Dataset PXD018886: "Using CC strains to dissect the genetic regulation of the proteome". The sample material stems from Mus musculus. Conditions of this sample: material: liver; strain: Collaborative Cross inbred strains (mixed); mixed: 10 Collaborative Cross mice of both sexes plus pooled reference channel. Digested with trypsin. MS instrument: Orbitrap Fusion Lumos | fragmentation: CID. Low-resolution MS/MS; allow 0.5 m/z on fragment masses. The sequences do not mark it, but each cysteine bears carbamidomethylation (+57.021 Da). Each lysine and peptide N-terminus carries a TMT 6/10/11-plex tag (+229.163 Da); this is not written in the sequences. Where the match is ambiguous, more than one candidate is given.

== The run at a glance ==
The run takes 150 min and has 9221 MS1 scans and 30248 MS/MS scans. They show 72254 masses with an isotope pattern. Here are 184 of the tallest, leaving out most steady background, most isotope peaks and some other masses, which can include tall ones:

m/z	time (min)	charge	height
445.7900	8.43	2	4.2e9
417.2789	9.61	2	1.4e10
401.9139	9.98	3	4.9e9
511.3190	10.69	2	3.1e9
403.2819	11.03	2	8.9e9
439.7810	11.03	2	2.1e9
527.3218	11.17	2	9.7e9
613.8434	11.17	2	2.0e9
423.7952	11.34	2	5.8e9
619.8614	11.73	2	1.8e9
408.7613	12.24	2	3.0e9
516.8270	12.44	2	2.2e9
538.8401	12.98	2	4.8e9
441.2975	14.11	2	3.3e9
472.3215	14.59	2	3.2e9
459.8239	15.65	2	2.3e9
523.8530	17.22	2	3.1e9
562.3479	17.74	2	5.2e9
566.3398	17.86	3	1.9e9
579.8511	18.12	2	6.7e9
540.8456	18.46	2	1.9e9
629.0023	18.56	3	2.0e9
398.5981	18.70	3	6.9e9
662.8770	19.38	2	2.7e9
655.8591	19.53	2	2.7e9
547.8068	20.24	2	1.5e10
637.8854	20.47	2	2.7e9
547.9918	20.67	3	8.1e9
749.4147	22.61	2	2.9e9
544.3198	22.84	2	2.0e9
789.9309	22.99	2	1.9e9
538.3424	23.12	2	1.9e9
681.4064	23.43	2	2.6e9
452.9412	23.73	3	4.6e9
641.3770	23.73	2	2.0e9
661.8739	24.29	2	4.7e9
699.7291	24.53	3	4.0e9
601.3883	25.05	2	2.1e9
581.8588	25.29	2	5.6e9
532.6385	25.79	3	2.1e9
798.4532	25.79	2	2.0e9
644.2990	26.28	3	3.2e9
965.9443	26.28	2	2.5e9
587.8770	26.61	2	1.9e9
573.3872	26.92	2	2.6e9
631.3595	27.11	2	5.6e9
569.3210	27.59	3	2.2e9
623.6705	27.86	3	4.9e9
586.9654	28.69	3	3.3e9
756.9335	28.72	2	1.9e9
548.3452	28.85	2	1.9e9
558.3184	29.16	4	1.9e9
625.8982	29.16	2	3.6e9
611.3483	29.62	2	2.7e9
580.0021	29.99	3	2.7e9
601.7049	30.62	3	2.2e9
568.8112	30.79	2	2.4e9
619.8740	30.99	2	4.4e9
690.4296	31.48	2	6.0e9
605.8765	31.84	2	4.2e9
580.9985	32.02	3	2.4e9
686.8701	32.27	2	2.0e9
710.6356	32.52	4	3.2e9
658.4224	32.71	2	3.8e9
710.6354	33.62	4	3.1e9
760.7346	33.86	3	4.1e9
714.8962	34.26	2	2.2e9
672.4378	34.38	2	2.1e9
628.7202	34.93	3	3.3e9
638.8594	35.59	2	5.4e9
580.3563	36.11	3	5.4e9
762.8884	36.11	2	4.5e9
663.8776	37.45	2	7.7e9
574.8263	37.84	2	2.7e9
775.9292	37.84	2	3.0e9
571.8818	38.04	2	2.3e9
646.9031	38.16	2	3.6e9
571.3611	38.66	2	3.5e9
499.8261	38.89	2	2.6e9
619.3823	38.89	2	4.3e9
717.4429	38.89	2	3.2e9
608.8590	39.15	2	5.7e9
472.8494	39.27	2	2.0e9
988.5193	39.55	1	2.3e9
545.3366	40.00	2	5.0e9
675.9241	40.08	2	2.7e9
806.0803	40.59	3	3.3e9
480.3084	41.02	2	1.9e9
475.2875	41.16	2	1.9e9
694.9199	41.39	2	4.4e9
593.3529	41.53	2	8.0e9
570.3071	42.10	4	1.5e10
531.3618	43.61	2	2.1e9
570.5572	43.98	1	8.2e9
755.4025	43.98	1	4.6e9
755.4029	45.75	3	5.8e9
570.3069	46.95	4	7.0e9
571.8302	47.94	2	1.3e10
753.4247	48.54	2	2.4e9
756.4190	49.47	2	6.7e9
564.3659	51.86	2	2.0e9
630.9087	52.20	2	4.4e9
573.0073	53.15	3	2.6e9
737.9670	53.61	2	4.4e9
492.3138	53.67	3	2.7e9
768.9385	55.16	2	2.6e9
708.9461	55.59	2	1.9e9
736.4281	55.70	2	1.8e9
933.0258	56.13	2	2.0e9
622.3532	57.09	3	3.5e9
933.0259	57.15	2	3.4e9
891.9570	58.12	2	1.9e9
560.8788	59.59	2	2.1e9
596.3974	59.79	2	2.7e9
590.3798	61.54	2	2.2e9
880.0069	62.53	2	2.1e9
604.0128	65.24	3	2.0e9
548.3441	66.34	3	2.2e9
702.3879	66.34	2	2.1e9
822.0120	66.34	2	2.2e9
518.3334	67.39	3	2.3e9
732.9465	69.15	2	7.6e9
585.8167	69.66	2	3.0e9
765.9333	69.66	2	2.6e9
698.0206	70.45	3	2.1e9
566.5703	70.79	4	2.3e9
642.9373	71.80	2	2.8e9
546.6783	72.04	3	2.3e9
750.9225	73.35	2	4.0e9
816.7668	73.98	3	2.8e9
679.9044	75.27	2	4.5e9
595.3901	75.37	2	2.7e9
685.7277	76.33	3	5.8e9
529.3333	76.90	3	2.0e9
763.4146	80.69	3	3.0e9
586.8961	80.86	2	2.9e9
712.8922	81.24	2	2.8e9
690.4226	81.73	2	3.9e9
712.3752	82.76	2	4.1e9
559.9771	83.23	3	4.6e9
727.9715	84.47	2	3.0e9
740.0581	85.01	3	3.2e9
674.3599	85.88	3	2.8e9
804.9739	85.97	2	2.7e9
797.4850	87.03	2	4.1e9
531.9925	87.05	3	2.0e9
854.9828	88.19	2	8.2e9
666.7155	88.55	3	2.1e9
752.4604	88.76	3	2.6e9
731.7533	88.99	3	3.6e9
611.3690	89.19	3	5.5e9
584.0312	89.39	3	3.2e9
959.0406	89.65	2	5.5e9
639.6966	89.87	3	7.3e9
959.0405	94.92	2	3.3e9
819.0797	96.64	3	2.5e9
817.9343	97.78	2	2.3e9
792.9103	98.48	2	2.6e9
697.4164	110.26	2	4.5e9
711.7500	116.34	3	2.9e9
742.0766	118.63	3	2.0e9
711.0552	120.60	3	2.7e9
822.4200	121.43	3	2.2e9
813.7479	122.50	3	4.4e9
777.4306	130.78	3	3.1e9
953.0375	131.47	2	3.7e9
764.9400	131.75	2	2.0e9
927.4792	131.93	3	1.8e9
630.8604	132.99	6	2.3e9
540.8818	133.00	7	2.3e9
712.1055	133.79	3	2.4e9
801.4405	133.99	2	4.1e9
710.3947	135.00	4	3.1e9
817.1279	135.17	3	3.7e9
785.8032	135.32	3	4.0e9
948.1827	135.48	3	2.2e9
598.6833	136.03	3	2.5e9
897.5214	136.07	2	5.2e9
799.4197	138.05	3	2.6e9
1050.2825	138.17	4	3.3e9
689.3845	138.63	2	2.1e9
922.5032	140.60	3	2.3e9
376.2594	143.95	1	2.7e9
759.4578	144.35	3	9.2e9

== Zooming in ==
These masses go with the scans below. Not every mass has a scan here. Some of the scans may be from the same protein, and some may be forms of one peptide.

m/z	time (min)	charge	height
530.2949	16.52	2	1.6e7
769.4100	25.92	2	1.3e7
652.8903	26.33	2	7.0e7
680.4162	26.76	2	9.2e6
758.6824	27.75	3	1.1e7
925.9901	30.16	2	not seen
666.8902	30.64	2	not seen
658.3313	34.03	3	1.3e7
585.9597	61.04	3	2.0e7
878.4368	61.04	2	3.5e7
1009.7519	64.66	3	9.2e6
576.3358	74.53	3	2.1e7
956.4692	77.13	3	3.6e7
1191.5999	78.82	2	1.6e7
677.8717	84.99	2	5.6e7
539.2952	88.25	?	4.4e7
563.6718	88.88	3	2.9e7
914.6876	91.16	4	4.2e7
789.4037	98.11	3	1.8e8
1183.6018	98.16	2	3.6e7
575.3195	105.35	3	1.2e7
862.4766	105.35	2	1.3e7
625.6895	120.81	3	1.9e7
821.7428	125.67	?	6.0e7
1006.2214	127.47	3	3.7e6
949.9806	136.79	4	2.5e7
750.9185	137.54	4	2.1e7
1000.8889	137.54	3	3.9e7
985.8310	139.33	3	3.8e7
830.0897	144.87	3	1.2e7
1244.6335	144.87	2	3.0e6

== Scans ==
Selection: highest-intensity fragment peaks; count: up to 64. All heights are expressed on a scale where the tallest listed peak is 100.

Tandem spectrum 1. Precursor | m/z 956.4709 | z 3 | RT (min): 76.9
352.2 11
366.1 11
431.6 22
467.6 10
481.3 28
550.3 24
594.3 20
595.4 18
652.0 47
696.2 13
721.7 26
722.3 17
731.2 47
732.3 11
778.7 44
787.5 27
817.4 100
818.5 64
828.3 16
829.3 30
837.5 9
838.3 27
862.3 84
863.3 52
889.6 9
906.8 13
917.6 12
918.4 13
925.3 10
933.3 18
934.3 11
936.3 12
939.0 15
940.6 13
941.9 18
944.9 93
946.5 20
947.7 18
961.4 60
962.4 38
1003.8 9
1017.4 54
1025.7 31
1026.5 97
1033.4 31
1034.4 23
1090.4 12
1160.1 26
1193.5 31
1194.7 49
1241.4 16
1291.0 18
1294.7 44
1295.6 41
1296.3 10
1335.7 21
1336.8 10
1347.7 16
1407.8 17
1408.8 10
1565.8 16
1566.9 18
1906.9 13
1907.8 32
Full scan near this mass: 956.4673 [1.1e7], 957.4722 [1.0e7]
Matched peaks:
ion	m/z
y4	550.3
y7 +PGI	817.4
y8 +E	946.5
y9 +S	1033.4
y10 +C	1193.5
y11 +T	1294.7
y14 +GTL	1565.8
y17 +PED	1906.9
y18²⁺ +V	1003.8
b4²⁺	366.1
b5 +M	862.3
b5²⁺	431.6
b6²⁺ +V	481.3
b9²⁺ +PED	652.0
b12²⁺ +GTL	787.5
b13²⁺ +T	838.3
b14²⁺ +C	918.4
b16²⁺ +SE	1026.5
b20²⁺	1241.4
b21²⁺ +V	1291.0
y17-H2O²⁺	944.9
b11-H2O²⁺	721.7
b3 or b8²⁺	594.3
b11²⁺ or b4	731.2
b13-NH3²⁺ or b13-H2O²⁺	829.3
b6 or b15²⁺	961.4
b16-H2O²⁺ or b16-NH3²⁺	1017.4
y7 M+1	818.5
b5 M+1	863.3
y9 M+1	1034.4
y11 M+1	1295.6
y14 M+1	1566.9
Proposed peptide: YNSHMVPEDGTLTCSEPGIYVLR (confidence 0.99)

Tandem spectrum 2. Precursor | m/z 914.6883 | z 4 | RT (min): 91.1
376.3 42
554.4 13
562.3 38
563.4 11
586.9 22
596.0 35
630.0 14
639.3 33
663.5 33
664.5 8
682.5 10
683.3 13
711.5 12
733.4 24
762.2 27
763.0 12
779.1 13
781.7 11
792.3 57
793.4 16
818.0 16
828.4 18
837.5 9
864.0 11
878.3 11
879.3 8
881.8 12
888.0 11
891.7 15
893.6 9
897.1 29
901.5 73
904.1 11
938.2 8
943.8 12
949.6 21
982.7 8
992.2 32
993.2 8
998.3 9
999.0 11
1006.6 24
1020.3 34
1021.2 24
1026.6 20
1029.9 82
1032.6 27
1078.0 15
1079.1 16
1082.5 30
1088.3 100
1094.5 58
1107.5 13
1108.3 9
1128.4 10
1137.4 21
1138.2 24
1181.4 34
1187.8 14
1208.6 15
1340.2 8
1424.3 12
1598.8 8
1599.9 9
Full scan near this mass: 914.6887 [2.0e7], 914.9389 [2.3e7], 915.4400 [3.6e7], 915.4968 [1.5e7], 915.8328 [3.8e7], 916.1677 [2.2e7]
Matched peaks:
ion	m/z
y1 +K	376.3
y2 +W	562.3
y3 +T	663.5
y4 +E	792.3
y13²⁺	828.4
y14²⁺ +A	864.0
y17²⁺ +PFS	1029.9
y19²⁺ +TD	1137.4
y20²⁺ +S	1181.4
b5	762.2
b7 +PF	1006.6
b8 +T	1107.5
b9 +T	1208.6
b13	1598.8
b19²⁺	1088.3
b17-H2O²⁺	992.2
y2 M+1	563.4
y3 M+1	664.5
b5 M+1	763.0
y4 M+1	793.4
b8 M+1	1108.3
Proposed peptide: QTSTDPFTTSSTDPFSASSNSSNTSVETWK (confidence 0.99)

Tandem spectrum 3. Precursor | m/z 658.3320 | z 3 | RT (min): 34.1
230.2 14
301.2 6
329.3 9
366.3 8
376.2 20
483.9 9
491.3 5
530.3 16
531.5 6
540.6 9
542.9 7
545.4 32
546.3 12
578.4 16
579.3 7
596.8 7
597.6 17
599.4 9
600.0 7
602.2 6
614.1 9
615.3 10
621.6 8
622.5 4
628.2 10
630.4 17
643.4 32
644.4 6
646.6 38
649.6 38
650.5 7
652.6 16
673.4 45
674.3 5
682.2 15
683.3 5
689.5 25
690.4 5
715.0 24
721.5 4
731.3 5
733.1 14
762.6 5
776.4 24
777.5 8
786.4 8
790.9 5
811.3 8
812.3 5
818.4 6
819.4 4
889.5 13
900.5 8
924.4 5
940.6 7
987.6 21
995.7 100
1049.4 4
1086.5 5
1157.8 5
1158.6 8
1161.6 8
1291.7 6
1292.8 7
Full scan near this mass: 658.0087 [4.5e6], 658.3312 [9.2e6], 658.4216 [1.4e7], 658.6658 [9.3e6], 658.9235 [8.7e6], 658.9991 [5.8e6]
Matched peaks:
ion	m/z
y5	545.4
y6 +H	682.2
y7 +E	811.3
y8 +L	924.4
y9²⁺ +C	542.9
y10²⁺ +I	599.4
b5	776.4
b6 +I	889.5
b7 +C	1049.4
b9 +LE	1291.7
b9²⁺	646.6
b10²⁺ +H	715.0
b4-H2O	643.4
precursor-H2O³⁺	652.6
y5 M+1	546.3
b4-H2O M+1	644.4
y6 M+1	683.3
b5 M+1	777.5
Proposed peptide: LASCDICLEHPSVSR (confidence 0.90)

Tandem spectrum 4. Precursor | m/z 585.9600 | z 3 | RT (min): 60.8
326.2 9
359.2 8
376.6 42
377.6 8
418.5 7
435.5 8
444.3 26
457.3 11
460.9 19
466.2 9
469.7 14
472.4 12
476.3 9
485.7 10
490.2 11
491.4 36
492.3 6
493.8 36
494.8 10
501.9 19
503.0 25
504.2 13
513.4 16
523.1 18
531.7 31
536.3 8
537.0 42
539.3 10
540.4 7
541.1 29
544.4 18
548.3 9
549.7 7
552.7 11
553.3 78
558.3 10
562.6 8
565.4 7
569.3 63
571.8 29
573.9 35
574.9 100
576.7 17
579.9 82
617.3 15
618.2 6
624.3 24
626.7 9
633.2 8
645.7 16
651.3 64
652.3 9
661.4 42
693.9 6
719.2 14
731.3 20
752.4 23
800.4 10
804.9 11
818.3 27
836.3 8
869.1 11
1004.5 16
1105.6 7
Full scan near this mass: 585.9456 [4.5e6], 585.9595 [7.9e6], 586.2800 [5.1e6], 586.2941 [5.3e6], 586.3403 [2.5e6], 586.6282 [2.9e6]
Matched peaks:
ion	m/z
y2 +DK	491.4
y3 +C	651.3
y3²⁺	326.2
y4 +T	752.4
y5²⁺ +W	469.7
y6²⁺ +S	513.4
b4	731.3
b5 +S	818.3
b6 +W	1004.5
b7 +T	1105.6
b7²⁺	553.3
y1-NH3	359.2
b6-H2O²⁺	493.8
b7-H2O²⁺	544.4
b8-H2O²⁺	624.3
y1 or y4²⁺	376.6
b6²⁺ or b2	503.0
b8²⁺ or y3-H2O	633.2
precursor-H2O³⁺	579.9
y2 M+1	492.3
y3 M+1	652.3
Proposed peptide: CIPMSWTCDK (confidence 0.99)

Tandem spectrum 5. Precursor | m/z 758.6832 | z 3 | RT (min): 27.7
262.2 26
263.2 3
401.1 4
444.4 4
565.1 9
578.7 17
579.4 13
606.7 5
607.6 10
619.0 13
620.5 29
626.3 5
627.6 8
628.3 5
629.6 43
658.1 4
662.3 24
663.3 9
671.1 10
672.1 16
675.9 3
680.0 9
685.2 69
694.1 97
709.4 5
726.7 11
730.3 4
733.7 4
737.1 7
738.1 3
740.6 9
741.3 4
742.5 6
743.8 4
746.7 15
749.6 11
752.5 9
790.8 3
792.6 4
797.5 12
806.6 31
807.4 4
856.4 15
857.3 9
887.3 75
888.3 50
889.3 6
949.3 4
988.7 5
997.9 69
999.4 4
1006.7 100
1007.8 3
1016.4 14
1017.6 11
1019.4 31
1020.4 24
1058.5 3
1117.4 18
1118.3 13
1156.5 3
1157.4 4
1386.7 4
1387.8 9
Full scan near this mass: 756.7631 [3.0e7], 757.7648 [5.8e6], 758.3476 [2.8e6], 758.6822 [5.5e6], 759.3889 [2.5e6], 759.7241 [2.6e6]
Matched peaks:
ion	m/z
y2 +SR	262.2
y6	662.3
y8 +PQ	887.3
y8²⁺	444.4
y9 +E	1016.4
y10 +T	1117.4
y12²⁺ +YH	709.4
y13²⁺ +Y	790.8
b4	856.4
b5 +Y	1019.4
b6 +H	1156.5
b6²⁺	578.7
b7²⁺ +T	629.6
b8 +E	1386.7
b8²⁺	694.1
b9²⁺ +P	742.5
b10²⁺ +Q	806.6
b14²⁺	1006.7
y11-H2O²⁺	619.0
b10-H2O²⁺	797.5
precursor-H2O³⁺	752.5
y6 M+1	663.3
b4 M+1	857.3
y8 M+1	888.3
b5 M+1	1020.4
y10 M+1	1118.3
Proposed peptide: YNWYYHTEPQPGMDSR with an M+1 precursor (confidence 0.99)

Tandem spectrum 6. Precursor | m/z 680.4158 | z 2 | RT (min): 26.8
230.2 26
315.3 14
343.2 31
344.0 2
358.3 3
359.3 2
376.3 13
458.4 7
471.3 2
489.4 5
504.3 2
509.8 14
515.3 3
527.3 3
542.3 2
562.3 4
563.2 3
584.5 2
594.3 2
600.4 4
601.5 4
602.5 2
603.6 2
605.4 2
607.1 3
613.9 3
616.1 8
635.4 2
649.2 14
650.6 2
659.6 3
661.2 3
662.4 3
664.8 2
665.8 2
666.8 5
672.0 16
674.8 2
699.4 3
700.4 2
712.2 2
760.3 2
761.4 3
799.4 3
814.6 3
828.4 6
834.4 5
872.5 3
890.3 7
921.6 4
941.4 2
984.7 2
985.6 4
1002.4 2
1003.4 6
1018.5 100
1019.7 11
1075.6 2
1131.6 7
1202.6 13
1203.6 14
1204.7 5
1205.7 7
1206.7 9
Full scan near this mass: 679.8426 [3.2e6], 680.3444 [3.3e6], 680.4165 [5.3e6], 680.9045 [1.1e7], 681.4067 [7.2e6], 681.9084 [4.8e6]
Matched peaks:
ion	m/z
y1 +K	376.3
y3 +GE	562.3
y5 +VV	760.3
b2 +QL	471.3
b3 +E	600.4
b4 +V	699.4
y6-NH3	872.5
y7-NH3	985.6
Proposed peptide: QLEVVGEK (confidence 0.90)

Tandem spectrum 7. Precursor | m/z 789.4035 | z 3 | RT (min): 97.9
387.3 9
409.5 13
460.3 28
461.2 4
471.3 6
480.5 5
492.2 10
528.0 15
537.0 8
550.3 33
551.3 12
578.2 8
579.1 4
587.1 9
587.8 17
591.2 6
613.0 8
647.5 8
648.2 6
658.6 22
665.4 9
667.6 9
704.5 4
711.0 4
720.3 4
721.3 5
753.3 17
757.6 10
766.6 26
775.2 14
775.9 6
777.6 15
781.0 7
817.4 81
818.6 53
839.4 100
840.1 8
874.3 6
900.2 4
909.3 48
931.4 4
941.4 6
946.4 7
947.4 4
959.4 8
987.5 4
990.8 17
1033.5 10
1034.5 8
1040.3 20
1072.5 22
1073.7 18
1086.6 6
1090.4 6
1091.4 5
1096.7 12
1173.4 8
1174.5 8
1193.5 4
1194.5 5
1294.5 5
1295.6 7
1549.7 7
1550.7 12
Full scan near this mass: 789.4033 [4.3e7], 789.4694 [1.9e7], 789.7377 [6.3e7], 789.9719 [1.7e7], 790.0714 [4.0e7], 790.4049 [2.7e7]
Against scan 1, the neutral mass is about 501.20 Da lighter. Shared peaks include scan 1's y4, y7, y8, y9, y10 and y11. Shifted by that mass, divided by the ion's charge: scan 1's b14²⁺ to 667.6 (b10²⁺ here), b20²⁺ to 990.8 (b16²⁺ here), b21²⁺ to 1040.3 (b17²⁺ here).
Matched peaks:
ion	m/z
y3 +VLR	387.3
y4 +Y	550.3
y6 +GI	720.3
y7 +P	817.4
y7²⁺	409.5
y8 +E	946.4
y9 +S	1033.5
y10 +C	1193.5
y11 +T	1294.5
y12²⁺ +L	704.5
b2 +MV	460.3
b7	959.4
b8 +L	1072.5
b9 +T	1173.4
b9²⁺	587.1
b10²⁺ +C	667.6
b11²⁺ +S	711.0
b12 +E	1549.7
b15²⁺ +PGI	909.3
b16²⁺ +Y	990.8
b17²⁺ +V	1040.3
b18²⁺ +L	1096.7
b7-H2O	941.4
b9-H2O²⁺	578.2
b12-H2O²⁺	766.6
b2 M+1	461.2
y4 M+1	551.3
y7 M+1	818.6
y8 M+1	947.4
Proposed peptide: MVPEDGTLTCSEPGIYVLR (confidence 0.99)

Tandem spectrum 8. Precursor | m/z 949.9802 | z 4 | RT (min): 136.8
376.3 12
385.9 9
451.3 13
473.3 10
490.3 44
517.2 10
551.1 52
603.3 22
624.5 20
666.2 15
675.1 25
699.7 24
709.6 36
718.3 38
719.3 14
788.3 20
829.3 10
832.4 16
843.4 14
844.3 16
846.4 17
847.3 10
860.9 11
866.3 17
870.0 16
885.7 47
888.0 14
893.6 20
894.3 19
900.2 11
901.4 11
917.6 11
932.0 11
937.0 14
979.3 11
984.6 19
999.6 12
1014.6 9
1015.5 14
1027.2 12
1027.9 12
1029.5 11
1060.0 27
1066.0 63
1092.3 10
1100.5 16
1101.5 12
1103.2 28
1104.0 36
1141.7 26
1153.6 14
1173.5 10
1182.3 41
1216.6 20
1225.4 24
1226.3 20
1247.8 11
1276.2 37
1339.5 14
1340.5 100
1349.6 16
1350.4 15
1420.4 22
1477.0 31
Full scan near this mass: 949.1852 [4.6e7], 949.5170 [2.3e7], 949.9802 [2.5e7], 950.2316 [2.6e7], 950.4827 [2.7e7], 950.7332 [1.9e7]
Matched peaks:
ion	m/z
y1 +K	376.3
y2 +N	490.3
y3 +I	603.3
y4 +D	718.3
y5 +Q	846.4
y15²⁺	1014.6
y19²⁺	1225.4
y21²⁺ +FT	1349.6
b6	788.3
b8 +LQ	1029.5
b9 +A	1100.5
b15²⁺	885.7
b23²⁺	1339.5
y2-NH3	473.3
y8-NH3	1173.5
b21²⁺ or b10	1247.8
y4 M+1	719.3
y5 M+1	847.3
b9 M+1	1101.5
Proposed peptide: ELSASALQAFTSGNYDACLQHLACLQDINK (confidence 0.90)

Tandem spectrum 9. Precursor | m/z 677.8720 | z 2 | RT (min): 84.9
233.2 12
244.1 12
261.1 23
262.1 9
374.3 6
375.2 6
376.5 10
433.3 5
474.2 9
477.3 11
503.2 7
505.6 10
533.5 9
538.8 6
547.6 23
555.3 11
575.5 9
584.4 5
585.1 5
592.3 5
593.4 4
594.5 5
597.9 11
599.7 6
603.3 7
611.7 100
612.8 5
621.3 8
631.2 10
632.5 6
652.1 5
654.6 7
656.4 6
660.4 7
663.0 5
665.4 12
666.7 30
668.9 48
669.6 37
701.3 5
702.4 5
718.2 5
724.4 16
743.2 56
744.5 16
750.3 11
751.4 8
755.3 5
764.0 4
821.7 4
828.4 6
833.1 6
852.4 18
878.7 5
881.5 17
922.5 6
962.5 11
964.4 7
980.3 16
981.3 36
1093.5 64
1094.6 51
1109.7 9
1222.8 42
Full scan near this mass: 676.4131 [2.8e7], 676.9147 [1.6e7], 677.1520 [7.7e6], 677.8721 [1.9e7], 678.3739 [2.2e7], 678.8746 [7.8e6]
Matched peaks: none
Proposed peptide: no reliable match

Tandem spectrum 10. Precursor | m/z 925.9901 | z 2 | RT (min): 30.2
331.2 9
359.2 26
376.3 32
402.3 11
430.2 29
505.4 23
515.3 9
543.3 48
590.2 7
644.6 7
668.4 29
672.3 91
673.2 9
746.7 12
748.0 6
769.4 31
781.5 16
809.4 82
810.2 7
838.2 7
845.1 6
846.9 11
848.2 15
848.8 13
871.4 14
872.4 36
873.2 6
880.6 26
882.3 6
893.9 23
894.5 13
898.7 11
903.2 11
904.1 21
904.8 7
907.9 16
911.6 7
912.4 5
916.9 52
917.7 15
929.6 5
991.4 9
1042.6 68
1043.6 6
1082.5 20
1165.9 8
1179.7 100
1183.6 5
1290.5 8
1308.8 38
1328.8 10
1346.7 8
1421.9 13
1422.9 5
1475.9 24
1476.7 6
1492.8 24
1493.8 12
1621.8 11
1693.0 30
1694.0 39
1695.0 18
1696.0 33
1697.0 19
Matched peaks:
ion	m/z
y1 +K	376.3
y2 +E	505.4
y3 +Y	668.4
y4 +T	769.4
y5 +C	929.6
y6 +L	1042.6
y7 +H	1179.7
y7²⁺	590.2
y8 +E	1308.8
y9 +L	1421.9
y10 +A	1492.8
b1 +E	359.2
b2 +A	430.2
b3 +L	543.3
b4 +E	672.3
b5 +H	809.4
b7 +LC	1082.5
b8 +T	1183.6
b9 +Y	1346.7
y5-H2O	911.6
y8-H2O	1290.5
a1	331.2
a2	402.3
a3	515.3
a4	644.6
a6	894.5
precursor-H2O²⁺	916.9
b4 M+1	673.2
y6 M+1	1043.6
y9 M+1	1422.9
y10 M+1	1493.8
Proposed peptide: EALEHLCTYEK (confidence 0.99)

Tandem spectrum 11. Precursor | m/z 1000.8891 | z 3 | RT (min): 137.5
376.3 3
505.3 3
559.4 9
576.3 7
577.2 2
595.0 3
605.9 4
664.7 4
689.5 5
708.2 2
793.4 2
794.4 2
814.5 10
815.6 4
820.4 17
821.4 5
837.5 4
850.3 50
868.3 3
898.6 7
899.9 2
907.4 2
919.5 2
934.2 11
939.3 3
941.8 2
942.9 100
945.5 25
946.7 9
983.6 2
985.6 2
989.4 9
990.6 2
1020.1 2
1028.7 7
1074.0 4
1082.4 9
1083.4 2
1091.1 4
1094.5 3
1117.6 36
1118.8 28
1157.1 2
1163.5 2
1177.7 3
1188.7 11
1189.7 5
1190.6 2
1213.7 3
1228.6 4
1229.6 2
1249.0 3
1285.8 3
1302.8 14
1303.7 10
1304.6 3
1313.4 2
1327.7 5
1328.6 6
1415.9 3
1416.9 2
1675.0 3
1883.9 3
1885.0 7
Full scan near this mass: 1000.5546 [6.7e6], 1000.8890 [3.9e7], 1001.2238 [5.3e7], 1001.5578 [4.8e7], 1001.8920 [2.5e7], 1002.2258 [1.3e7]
Matched peaks:
ion	m/z
y1 +K	376.3
y2 +E	505.3
y3 +A	576.3
y4 +I	689.5
y5 +M	820.4
y6 +V	919.5
y8 +PT	1117.6
y8²⁺	559.4
y9 +A	1188.7
y9²⁺	595.0
y10 +N	1302.8
y11 +L	1415.9
y13²⁺ +GN	794.4
y14²⁺ +S	837.5
y18²⁺	1028.7
y19²⁺ +M	1094.5
b6	814.5
b7 +M	945.5
b10 +PSV	1228.6
b14²⁺	793.4
b15²⁺ +L	850.3
b17 +NA	1883.9
b17²⁺	942.9
b20²⁺ +PTV	1091.1
b24²⁺	1313.4
b20-H2O²⁺	1082.4
y3 M+1	577.2
b6 M+1	815.6
y5 M+1	821.4
b7 M+1	946.7
y8 M+1	1118.8
y9 M+1	1189.7
b10 M+1	1229.6
y10 M+1	1303.7
y11 M+1	1416.9
Proposed peptide: VVDASIMPSVVSGNLNAPTVMIAEK (confidence 0.99)

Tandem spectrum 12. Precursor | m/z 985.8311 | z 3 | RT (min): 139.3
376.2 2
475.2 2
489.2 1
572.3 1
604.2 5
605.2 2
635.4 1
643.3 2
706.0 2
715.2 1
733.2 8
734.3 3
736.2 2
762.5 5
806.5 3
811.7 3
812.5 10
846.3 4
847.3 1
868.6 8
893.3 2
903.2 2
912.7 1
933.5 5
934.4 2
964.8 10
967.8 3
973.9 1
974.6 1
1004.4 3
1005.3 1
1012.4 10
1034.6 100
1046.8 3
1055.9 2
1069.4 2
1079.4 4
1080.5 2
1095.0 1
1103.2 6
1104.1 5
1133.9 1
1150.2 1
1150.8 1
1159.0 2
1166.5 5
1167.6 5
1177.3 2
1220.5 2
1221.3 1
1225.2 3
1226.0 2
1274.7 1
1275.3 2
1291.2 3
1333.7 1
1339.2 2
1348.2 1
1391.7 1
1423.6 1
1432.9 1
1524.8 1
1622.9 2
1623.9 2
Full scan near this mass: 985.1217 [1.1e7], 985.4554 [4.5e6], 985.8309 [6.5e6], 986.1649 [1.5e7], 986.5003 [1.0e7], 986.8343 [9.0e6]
Matched peaks:
ion	m/z
y5	604.2
y6 +E	733.2
y7 +L	846.3
y8 +S	933.5
y9 +A	1004.4
b5	806.5
b8 +SDA	1079.4
b9 +S	1166.5
b12²⁺ +PFL	762.5
b13²⁺ +V	811.7
b14²⁺ +L	868.6
b17²⁺ +SEA	1012.4
b18²⁺ +S	1055.9
b19-H2O²⁺	1103.2
b21-H2O²⁺	1225.2
y5 M+1	605.2
y6 M+1	734.3
y7 M+1	847.3
y8 M+1	934.4
y9 M+1	1005.3
b8 M+1	1080.5
Proposed peptide: DQVAYSDASPFLVLSEASLEDLNSR (confidence 0.99)

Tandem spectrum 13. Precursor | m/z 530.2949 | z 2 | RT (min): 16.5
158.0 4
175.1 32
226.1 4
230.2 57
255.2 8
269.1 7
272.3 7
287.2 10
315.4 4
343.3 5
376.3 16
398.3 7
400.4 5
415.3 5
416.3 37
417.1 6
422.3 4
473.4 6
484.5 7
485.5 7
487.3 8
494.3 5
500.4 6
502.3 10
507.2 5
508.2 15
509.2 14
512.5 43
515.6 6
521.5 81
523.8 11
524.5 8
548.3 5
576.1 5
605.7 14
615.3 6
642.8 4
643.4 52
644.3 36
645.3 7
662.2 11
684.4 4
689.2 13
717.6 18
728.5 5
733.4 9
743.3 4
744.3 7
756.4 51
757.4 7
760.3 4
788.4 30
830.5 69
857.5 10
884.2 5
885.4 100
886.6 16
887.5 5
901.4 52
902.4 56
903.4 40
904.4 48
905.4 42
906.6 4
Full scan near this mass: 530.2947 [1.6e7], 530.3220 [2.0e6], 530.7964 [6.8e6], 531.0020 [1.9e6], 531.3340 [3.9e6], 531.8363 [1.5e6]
Matched peaks:
ion	m/z
y1 +R	175.1
y4 +MLE	548.3
y5 +N	662.2
y6 +A	733.4
b2 +PA	398.3
b3 +N	512.5
b4 +M	643.4
b5 +L	756.4
b6 +E	885.4
y1-NH3	158.0
y2-NH3	287.2
b3-H2O	494.3
a4	615.3
a5	728.5
a6	857.5
precursor-H2O²⁺	521.5
b5 M+1	757.4
b6 M+1	886.6
Proposed peptide: PANMLER (confidence 0.99)

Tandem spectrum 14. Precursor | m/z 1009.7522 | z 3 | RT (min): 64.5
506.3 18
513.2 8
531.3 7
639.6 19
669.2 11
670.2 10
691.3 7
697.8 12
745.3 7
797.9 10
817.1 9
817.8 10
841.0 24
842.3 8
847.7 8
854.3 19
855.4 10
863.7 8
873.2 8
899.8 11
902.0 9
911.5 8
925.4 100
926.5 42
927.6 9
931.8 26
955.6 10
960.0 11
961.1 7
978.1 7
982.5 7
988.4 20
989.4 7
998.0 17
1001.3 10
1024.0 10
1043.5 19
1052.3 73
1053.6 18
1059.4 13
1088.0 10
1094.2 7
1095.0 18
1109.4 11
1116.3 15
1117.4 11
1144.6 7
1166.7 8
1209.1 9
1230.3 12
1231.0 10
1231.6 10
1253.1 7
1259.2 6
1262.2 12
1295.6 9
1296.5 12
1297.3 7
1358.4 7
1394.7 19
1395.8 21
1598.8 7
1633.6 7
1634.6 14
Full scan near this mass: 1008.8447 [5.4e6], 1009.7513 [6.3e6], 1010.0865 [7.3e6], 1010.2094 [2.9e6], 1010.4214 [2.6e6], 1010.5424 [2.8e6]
Matched peaks:
ion	m/z
y4	506.3
y5 +Y	669.2
y8 +CGD	1001.3
y9 +D	1116.3
y10 +N	1230.3
y12 +GA	1358.4
y14 +CD	1633.6
y14²⁺	817.1
y16²⁺ +WV	960.0
y18²⁺ +PS	1052.3
b3 +TSL	531.3
b4 +C	691.3
b5 +Y	854.3
b6 +A	925.4
b8 +PS	1109.4
b9 +W	1295.6
b10 +V	1394.7
b10²⁺	697.8
b13²⁺ +CDG	863.7
b14²⁺ +A	899.8
b3-H2O	513.2
b5 M+1	855.4
b6 M+1	926.5
y9 M+1	1117.4
Proposed peptide: TSLCYAPSWVCDGANDCGDYSDER (confidence 0.99)

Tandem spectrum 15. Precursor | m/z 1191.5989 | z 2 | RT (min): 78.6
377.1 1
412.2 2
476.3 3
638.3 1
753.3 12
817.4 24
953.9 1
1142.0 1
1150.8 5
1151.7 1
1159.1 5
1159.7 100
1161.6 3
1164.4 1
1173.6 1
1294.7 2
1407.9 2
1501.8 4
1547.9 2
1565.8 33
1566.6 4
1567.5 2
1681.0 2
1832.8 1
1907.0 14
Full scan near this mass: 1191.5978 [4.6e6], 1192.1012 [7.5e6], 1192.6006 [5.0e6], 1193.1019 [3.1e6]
Against scan 1, the neutral mass is about 485.21 Da lighter. Shared peaks include that scan's y11, y14 and y17.
Matched peaks:
ion	m/z
y11	1294.7
y14 +GTL	1565.8
y15 +D	1681.0
y17 +PE	1907.0
b2 +M[Oxidation]V	476.3
a9	1161.6
b5 or y7	817.4
Proposed peptide: M[Oxidation]VPEDGTLTCSEPGIYVLR (confidence 0.90)

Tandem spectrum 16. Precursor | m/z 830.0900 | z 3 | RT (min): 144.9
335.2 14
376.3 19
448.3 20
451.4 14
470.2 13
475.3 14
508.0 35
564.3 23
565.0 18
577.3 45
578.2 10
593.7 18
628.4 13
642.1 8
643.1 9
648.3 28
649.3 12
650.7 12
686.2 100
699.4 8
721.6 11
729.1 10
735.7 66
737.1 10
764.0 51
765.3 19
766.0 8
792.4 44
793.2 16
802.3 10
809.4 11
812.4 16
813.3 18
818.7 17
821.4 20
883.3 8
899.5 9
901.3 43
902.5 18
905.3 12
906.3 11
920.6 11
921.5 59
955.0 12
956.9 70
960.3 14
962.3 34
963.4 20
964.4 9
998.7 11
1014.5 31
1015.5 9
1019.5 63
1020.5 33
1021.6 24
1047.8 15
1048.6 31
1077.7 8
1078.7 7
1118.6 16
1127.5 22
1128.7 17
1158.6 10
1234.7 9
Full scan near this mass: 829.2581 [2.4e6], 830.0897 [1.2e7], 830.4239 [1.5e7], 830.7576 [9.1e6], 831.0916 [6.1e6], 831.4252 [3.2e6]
Matched peaks:
ion	m/z
y2 +CR	335.2
y3 +L	448.3
y4 +E	577.3
y5 +A	648.3
y7 +AW	905.3
y8 +G	962.3
y9 +G	1019.5
y10 +V	1118.6
b5	802.3
b7 +VL	1014.5
b7²⁺	508.0
b8 +L	1127.5
b10²⁺ +QD	686.2
b11²⁺ +V	735.7
b12²⁺ +G	764.0
b13²⁺ +G	792.4
b16²⁺ +AWA	956.9
y4 M+1	578.2
y5 M+1	649.3
y8 M+1	963.4
b7 M+1	1015.5
y9 M+1	1020.5
b8 M+1	1128.7
Proposed peptide: SDPLCVLLQDVGGAWAELCR (confidence 0.99)

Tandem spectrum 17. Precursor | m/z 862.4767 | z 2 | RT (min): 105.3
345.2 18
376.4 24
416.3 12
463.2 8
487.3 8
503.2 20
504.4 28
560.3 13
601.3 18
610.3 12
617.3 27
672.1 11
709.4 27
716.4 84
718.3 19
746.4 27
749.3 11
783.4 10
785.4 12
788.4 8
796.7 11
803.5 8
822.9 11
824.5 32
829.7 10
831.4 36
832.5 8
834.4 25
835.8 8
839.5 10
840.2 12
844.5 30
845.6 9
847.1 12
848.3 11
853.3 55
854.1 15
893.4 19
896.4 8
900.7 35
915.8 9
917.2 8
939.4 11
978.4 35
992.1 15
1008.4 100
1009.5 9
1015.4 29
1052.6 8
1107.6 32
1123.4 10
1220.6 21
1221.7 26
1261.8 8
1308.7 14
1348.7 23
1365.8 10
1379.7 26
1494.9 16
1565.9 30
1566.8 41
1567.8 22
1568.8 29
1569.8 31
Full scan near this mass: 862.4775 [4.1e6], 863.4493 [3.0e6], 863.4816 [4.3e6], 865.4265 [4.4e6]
Matched peaks:
ion	m/z
y1 +K	376.4
y2 +Q	504.4
y3 +L	617.3
y4 +V	716.4
y5 +D	831.4
y6 +F	978.4
y8 +GW	1221.7
y9 +S	1308.7
y10 +A	1379.7
b1 +D	345.2
b2 +A	416.3
b3 +S	503.2
b4 +G	560.3
b5 +W	746.4
b6 +F	893.4
b7 +D	1008.4
b8 +V	1107.6
b9 +L	1220.6
b10 +Q	1348.7
y2-NH3	487.3
precursor-H2O²⁺	853.3
y5 M+1	832.5
b7 M+1	1009.5
Proposed peptide: DASGWFDVLQK (confidence 0.99)

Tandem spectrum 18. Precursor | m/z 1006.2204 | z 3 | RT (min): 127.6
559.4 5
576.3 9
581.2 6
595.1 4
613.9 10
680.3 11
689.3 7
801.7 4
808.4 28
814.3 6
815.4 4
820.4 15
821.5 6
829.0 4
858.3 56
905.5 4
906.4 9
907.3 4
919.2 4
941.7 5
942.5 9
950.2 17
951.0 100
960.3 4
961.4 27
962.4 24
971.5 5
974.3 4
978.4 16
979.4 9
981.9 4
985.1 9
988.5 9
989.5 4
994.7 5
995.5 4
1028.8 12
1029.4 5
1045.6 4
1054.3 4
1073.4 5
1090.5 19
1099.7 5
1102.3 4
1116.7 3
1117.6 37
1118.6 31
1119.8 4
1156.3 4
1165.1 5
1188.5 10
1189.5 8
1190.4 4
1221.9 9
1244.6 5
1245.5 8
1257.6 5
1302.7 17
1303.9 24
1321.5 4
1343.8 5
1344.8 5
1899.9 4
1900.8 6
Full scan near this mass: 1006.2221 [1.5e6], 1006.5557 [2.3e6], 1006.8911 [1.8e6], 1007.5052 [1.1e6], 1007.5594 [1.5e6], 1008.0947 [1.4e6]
Against scan 11, this peptide measures about 15.99 Da heavier. The peaks in common include scan 11's y3, y4, y5, y8, y9, y9²⁺, y10 and y18²⁺. Moved by the same mass, divided by the ion's charge: scan 11's b7 to 961.4, b10 to 1244.6, b15²⁺ to 858.3, b17 to 1899.9, b17²⁺ to 951.0.
Matched peaks:
ion	m/z
y3 +AEK	576.3
y4 +I	689.3
y5 +M	820.4
y8 +PTV	1117.6
y9 +A	1188.5
y9²⁺	595.1
y10 +N	1302.7
y18²⁺	1028.8
y19²⁺ +M[Oxidation]	1102.3
b6	814.3
b7 +M[Oxidation]	961.4
b10 +PSV	1244.6
b11 +V	1343.8
b15²⁺	858.3
b17 +NA	1899.9
b17²⁺	951.0
b16-H2O²⁺ or b16-NH3²⁺	906.4
b20-H2O²⁺ or b20-NH3²⁺	1090.5
y5 M+1	821.5
y8 M+1	1118.6
y9 M+1	1189.5
Proposed peptide: VVDASIM[Oxidation]PSVVSGNLNAPTVMIAEK (confidence 0.99)

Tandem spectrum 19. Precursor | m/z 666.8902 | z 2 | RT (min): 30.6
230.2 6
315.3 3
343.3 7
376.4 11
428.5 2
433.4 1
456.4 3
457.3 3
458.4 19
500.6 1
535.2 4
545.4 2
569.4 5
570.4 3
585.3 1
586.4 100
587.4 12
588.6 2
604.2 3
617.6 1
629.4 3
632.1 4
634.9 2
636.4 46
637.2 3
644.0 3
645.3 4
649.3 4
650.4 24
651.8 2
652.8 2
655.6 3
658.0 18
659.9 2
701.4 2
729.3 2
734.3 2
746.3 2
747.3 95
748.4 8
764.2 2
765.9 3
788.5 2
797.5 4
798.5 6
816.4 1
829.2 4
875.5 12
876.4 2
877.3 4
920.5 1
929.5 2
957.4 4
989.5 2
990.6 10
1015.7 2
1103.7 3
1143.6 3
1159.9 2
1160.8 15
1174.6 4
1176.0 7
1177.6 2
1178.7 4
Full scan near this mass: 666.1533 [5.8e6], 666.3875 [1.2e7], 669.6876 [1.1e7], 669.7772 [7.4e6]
Matched peaks:
ion	m/z
y1 +K	376.4
y3 +PL	586.4
y4 +D	701.4
y5 +S	788.5
y6 +S	875.5
y7 +D	990.6
b1 +L	343.3
b2 +D	458.4
b3 +S	545.4
b5 +SD	747.3
b7 +PL	957.4
y3-NH3	569.4
a1	315.3
a7	929.5
precursor-H2O²⁺	658.0
y3 M+1	587.4
b5 M+1	748.4
y6 M+1	876.4
Proposed peptide: LDSSDPLK (confidence 0.99)

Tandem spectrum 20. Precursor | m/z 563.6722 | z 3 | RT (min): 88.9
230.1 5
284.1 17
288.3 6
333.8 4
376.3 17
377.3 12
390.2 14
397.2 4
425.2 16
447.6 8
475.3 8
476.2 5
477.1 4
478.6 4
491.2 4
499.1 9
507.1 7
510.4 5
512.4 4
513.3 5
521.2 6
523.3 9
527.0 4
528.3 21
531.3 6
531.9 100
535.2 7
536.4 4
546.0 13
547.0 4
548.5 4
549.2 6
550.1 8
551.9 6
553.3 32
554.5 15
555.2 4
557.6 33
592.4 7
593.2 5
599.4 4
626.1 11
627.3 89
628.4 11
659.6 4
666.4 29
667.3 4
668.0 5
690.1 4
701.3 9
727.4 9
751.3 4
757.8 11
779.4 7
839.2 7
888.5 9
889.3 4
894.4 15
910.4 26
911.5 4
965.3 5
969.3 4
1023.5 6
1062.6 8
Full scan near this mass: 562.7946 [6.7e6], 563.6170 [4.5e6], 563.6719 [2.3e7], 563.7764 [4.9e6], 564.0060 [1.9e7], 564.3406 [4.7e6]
Matched peaks:
ion	m/z
y2 +LR	288.3
y3 +H	425.2
y4 +Q	553.3
y5 +L	666.4
y6 +I	779.4
y6²⁺	390.2
y7 +D	894.4
y9 +PA	1062.6
y9²⁺	531.9
b3 +QLG	528.3
b4 +V	627.3
b7 +PAD	910.4
b8 +I	1023.5
b8²⁺	512.4
b11²⁺ +LQH	701.3
b12²⁺ +L	757.8
b3-H2O	510.4
a4	599.4
precursor-H2O³⁺	557.6
y4 M+1	554.5
b4 M+1	628.4
y5 M+1	667.3
b7 M+1	911.5
Proposed peptide: QLGVPADILQHLR (confidence 0.99)

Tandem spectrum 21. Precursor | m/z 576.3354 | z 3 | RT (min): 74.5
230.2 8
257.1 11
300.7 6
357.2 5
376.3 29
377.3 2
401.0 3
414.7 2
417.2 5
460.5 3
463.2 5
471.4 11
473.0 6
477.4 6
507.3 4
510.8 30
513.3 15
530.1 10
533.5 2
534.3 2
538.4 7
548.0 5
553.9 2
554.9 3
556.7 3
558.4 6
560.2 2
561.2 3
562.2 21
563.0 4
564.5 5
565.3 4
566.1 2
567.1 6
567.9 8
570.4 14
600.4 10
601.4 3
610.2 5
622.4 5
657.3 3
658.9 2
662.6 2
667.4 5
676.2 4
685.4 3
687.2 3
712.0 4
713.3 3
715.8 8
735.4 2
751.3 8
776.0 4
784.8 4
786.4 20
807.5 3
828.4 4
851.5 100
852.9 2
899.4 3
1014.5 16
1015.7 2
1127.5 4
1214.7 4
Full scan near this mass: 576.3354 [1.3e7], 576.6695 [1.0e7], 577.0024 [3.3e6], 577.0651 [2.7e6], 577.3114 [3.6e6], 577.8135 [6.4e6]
Matched peaks:
ion	m/z
y1 +K	376.3
y2 +H	513.3
y2²⁺	257.1
y3 +S	600.4
y3²⁺	300.7
y5 +DL	828.4
y5²⁺	414.7
b4	786.4
b5 +L	899.4
b6 +D	1014.5
b7 +L	1127.5
b8 +S	1214.7
y6²⁺ or b2	471.4
precursor-H2O³⁺	570.4
y1 M+1	377.3
y3 M+1	601.4
Proposed peptide: LQWELDLSHK (confidence 0.99)

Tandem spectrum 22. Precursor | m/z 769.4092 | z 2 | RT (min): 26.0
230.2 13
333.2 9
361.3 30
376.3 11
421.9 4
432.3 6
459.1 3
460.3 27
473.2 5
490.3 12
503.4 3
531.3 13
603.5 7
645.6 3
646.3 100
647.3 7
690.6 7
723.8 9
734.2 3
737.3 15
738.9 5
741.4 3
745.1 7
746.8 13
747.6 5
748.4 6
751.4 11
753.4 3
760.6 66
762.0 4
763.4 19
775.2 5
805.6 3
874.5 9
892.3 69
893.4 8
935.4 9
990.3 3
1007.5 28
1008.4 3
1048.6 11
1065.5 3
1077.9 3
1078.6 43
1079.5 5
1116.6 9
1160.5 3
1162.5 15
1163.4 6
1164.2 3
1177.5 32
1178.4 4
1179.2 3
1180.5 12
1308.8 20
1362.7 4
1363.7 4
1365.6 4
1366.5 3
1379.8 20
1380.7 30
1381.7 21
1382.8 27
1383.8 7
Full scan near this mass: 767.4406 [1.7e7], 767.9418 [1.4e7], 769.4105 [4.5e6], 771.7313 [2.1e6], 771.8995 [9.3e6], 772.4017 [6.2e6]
Matched peaks:
ion	m/z
y1 +K	376.3
y2 +N	490.3
y3 +L	603.5
y4 +C	763.4
y5 +E	892.3
y6 +D	1007.5
y7 +A	1078.6
y8 +V	1177.5
b1 +M	361.3
b2 +V	460.3
b3 +A	531.3
b4 +D	646.3
b6 +EC	935.4
b7 +L	1048.6
b8 +N	1162.5
y2-NH3	473.2
y5-H2O	874.5
y8-NH3	1160.5
a1	333.2
a2	432.3
a3	503.4
precursor-H2O²⁺	760.6
b4 M+1	647.3
y5 M+1	893.4
y6 M+1	1008.4
y7 M+1	1079.5
b8 M+1	1163.4
y8 M+1	1178.4
Proposed peptide: MVADECLNK (confidence 0.99)

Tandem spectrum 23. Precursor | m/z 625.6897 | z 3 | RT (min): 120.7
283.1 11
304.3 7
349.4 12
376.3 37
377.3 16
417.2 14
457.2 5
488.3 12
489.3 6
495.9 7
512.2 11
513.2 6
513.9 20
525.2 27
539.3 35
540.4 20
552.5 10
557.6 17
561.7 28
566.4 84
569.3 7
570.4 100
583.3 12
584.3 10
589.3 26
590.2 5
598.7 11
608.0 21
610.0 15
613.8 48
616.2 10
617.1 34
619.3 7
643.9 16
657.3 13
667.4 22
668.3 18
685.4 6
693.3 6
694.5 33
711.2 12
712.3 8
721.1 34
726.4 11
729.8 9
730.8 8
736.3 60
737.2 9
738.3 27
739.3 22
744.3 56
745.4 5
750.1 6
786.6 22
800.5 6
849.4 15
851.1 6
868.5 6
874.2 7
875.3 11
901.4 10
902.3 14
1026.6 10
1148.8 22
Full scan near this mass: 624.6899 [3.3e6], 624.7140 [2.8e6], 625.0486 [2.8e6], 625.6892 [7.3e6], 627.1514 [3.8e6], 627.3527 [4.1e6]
Matched peaks:
ion	m/z
y2 +ER	304.3
y3 +L	417.2
y4 +A	488.3
y5 +T	589.3
y6 +F	736.3
y7 +L	849.4
y10²⁺ +PGQ	566.4
y11²⁺ +S	610.0
b2 +VQ	457.2
b4 +LS	657.3
b5 +S	744.3
b8 +PGQ	1026.6
b8²⁺	513.9
b10²⁺ +LF	643.9
b11²⁺ +T	694.5
b12²⁺ +A	729.8
b13²⁺ +L	786.6
b14²⁺ +E	851.1
b5-H2O	726.4
b11-H2O²⁺	685.4
b12-H2O²⁺	721.1
b3 or b9²⁺	570.4
y5 M+1	590.2
y6 M+1	737.2
b5 M+1	745.4
Proposed peptide: VQLSSPGQLFTALER (confidence 0.99)

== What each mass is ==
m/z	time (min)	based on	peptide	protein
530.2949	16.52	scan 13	PANMLER	Naa15
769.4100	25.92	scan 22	MVADECLNK	Htt
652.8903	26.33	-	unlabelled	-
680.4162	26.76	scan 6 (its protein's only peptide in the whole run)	QLEVVGEK	Pomt1 (rests on one peptide)
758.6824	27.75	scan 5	YNWYYHTEPQPGMDSR with an M+1 precursor	Chdh
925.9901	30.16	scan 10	EALEHLCTYEK	Naa15
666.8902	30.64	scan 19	LDSSDPLK	Eps15
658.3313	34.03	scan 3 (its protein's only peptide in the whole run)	LASCDICLEHPSVSR	Slc4a1ap (rests on one peptide)
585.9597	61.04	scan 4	CIPMSWTCDK	Lrp1
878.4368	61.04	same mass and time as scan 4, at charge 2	CIPMSWTCDK	Lrp1
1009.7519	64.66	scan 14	TSLCYAPSWVCDGANDCGDYSDER	Lrp1
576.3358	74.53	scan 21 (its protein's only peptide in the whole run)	LQWELDLSHK	Cep135 (rests on one peptide)
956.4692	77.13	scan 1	YNSHMVPEDGTLTCSEPGIYVLR	Sec14l2
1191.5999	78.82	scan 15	M[Oxidation]VPEDGTLTCSEPGIYVLR	Sec14l2
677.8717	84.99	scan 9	unlabelled	-
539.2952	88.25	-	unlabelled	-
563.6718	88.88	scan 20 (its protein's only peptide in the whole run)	QLGVPADILQHLR	Yae1d1 (rests on one peptide)
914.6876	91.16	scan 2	QTSTDPFTTSSTDPFSASSNSSNTSVETWK	Eps15
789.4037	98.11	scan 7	MVPEDGTLTCSEPGIYVLR	Sec14l2
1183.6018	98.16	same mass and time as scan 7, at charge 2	MVPEDGTLTCSEPGIYVLR	Sec14l2
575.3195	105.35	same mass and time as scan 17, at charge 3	DASGWFDVLQK	Htt
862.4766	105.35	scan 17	DASGWFDVLQK	Htt
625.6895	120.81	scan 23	VQLSSPGQLFTALER	Man2c1
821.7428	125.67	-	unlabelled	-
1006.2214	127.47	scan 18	VVDASIM[Oxidation]PSVVSGNLNAPTVMIAEK	Chdh
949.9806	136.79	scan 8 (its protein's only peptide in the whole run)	ELSASALQAFTSGNYDACLQHLACLQDINK	Cnot10 (rests on one peptide)
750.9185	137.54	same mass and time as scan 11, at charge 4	VVDASIMPSVVSGNLNAPTVMIAEK	Chdh
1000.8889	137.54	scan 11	VVDASIMPSVVSGNLNAPTVMIAEK	Chdh
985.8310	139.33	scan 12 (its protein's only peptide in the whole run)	DQVAYSDASPFLVLSEASLEDLNSR	Mtarc1 (rests on one peptide)
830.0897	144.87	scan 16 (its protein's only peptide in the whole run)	SDPLCVLLQDVGGAWAELCR	Cpne1 (rests on one peptide)
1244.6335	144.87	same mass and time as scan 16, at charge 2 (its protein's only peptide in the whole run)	SDPLCVLLQDVGGAWAELCR	Cpne1 (rests on one peptide)

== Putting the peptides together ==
- Scans 1, 7 and 15: 2 peptides of SEC14-like protein 2 (Sec14l2, Q99J08). These scans cover residues 342-364 of its 403 residues.
- Scans 2 and 19: 2 peptides of Epidermal growth factor receptor substrate 15 (Eps15, P42567). These scans cover residues 661-690 and 796-803 of its 897 residues.
- Scans 4 and 14: 2 peptides of Prolow-density lipoprotein receptor-related protein 1 (Lrp1, Q91ZX7). These scans cover residues 2664-2687 and 2709-2718 of its 4545 residues.
- Scans 5, 11 and 18: 2 peptides of Choline dehydrogenase, mitochondrial (Chdh, Q8BJ64). These scans cover residues 105-120 and 544-568 of its 596 residues.
- Scans 10 and 13: 2 peptides of N-alpha-acetyltransferase 15, NatA auxiliary subunit (Naa15, Q80UM3). These scans cover residues 208-218 and 270-276 of its 865 residues.
- Scans 17 and 22: 2 peptides of Huntingtin (Htt, P42859). These scans cover residues 124-132 and 1366-1376 of its 3119 residues.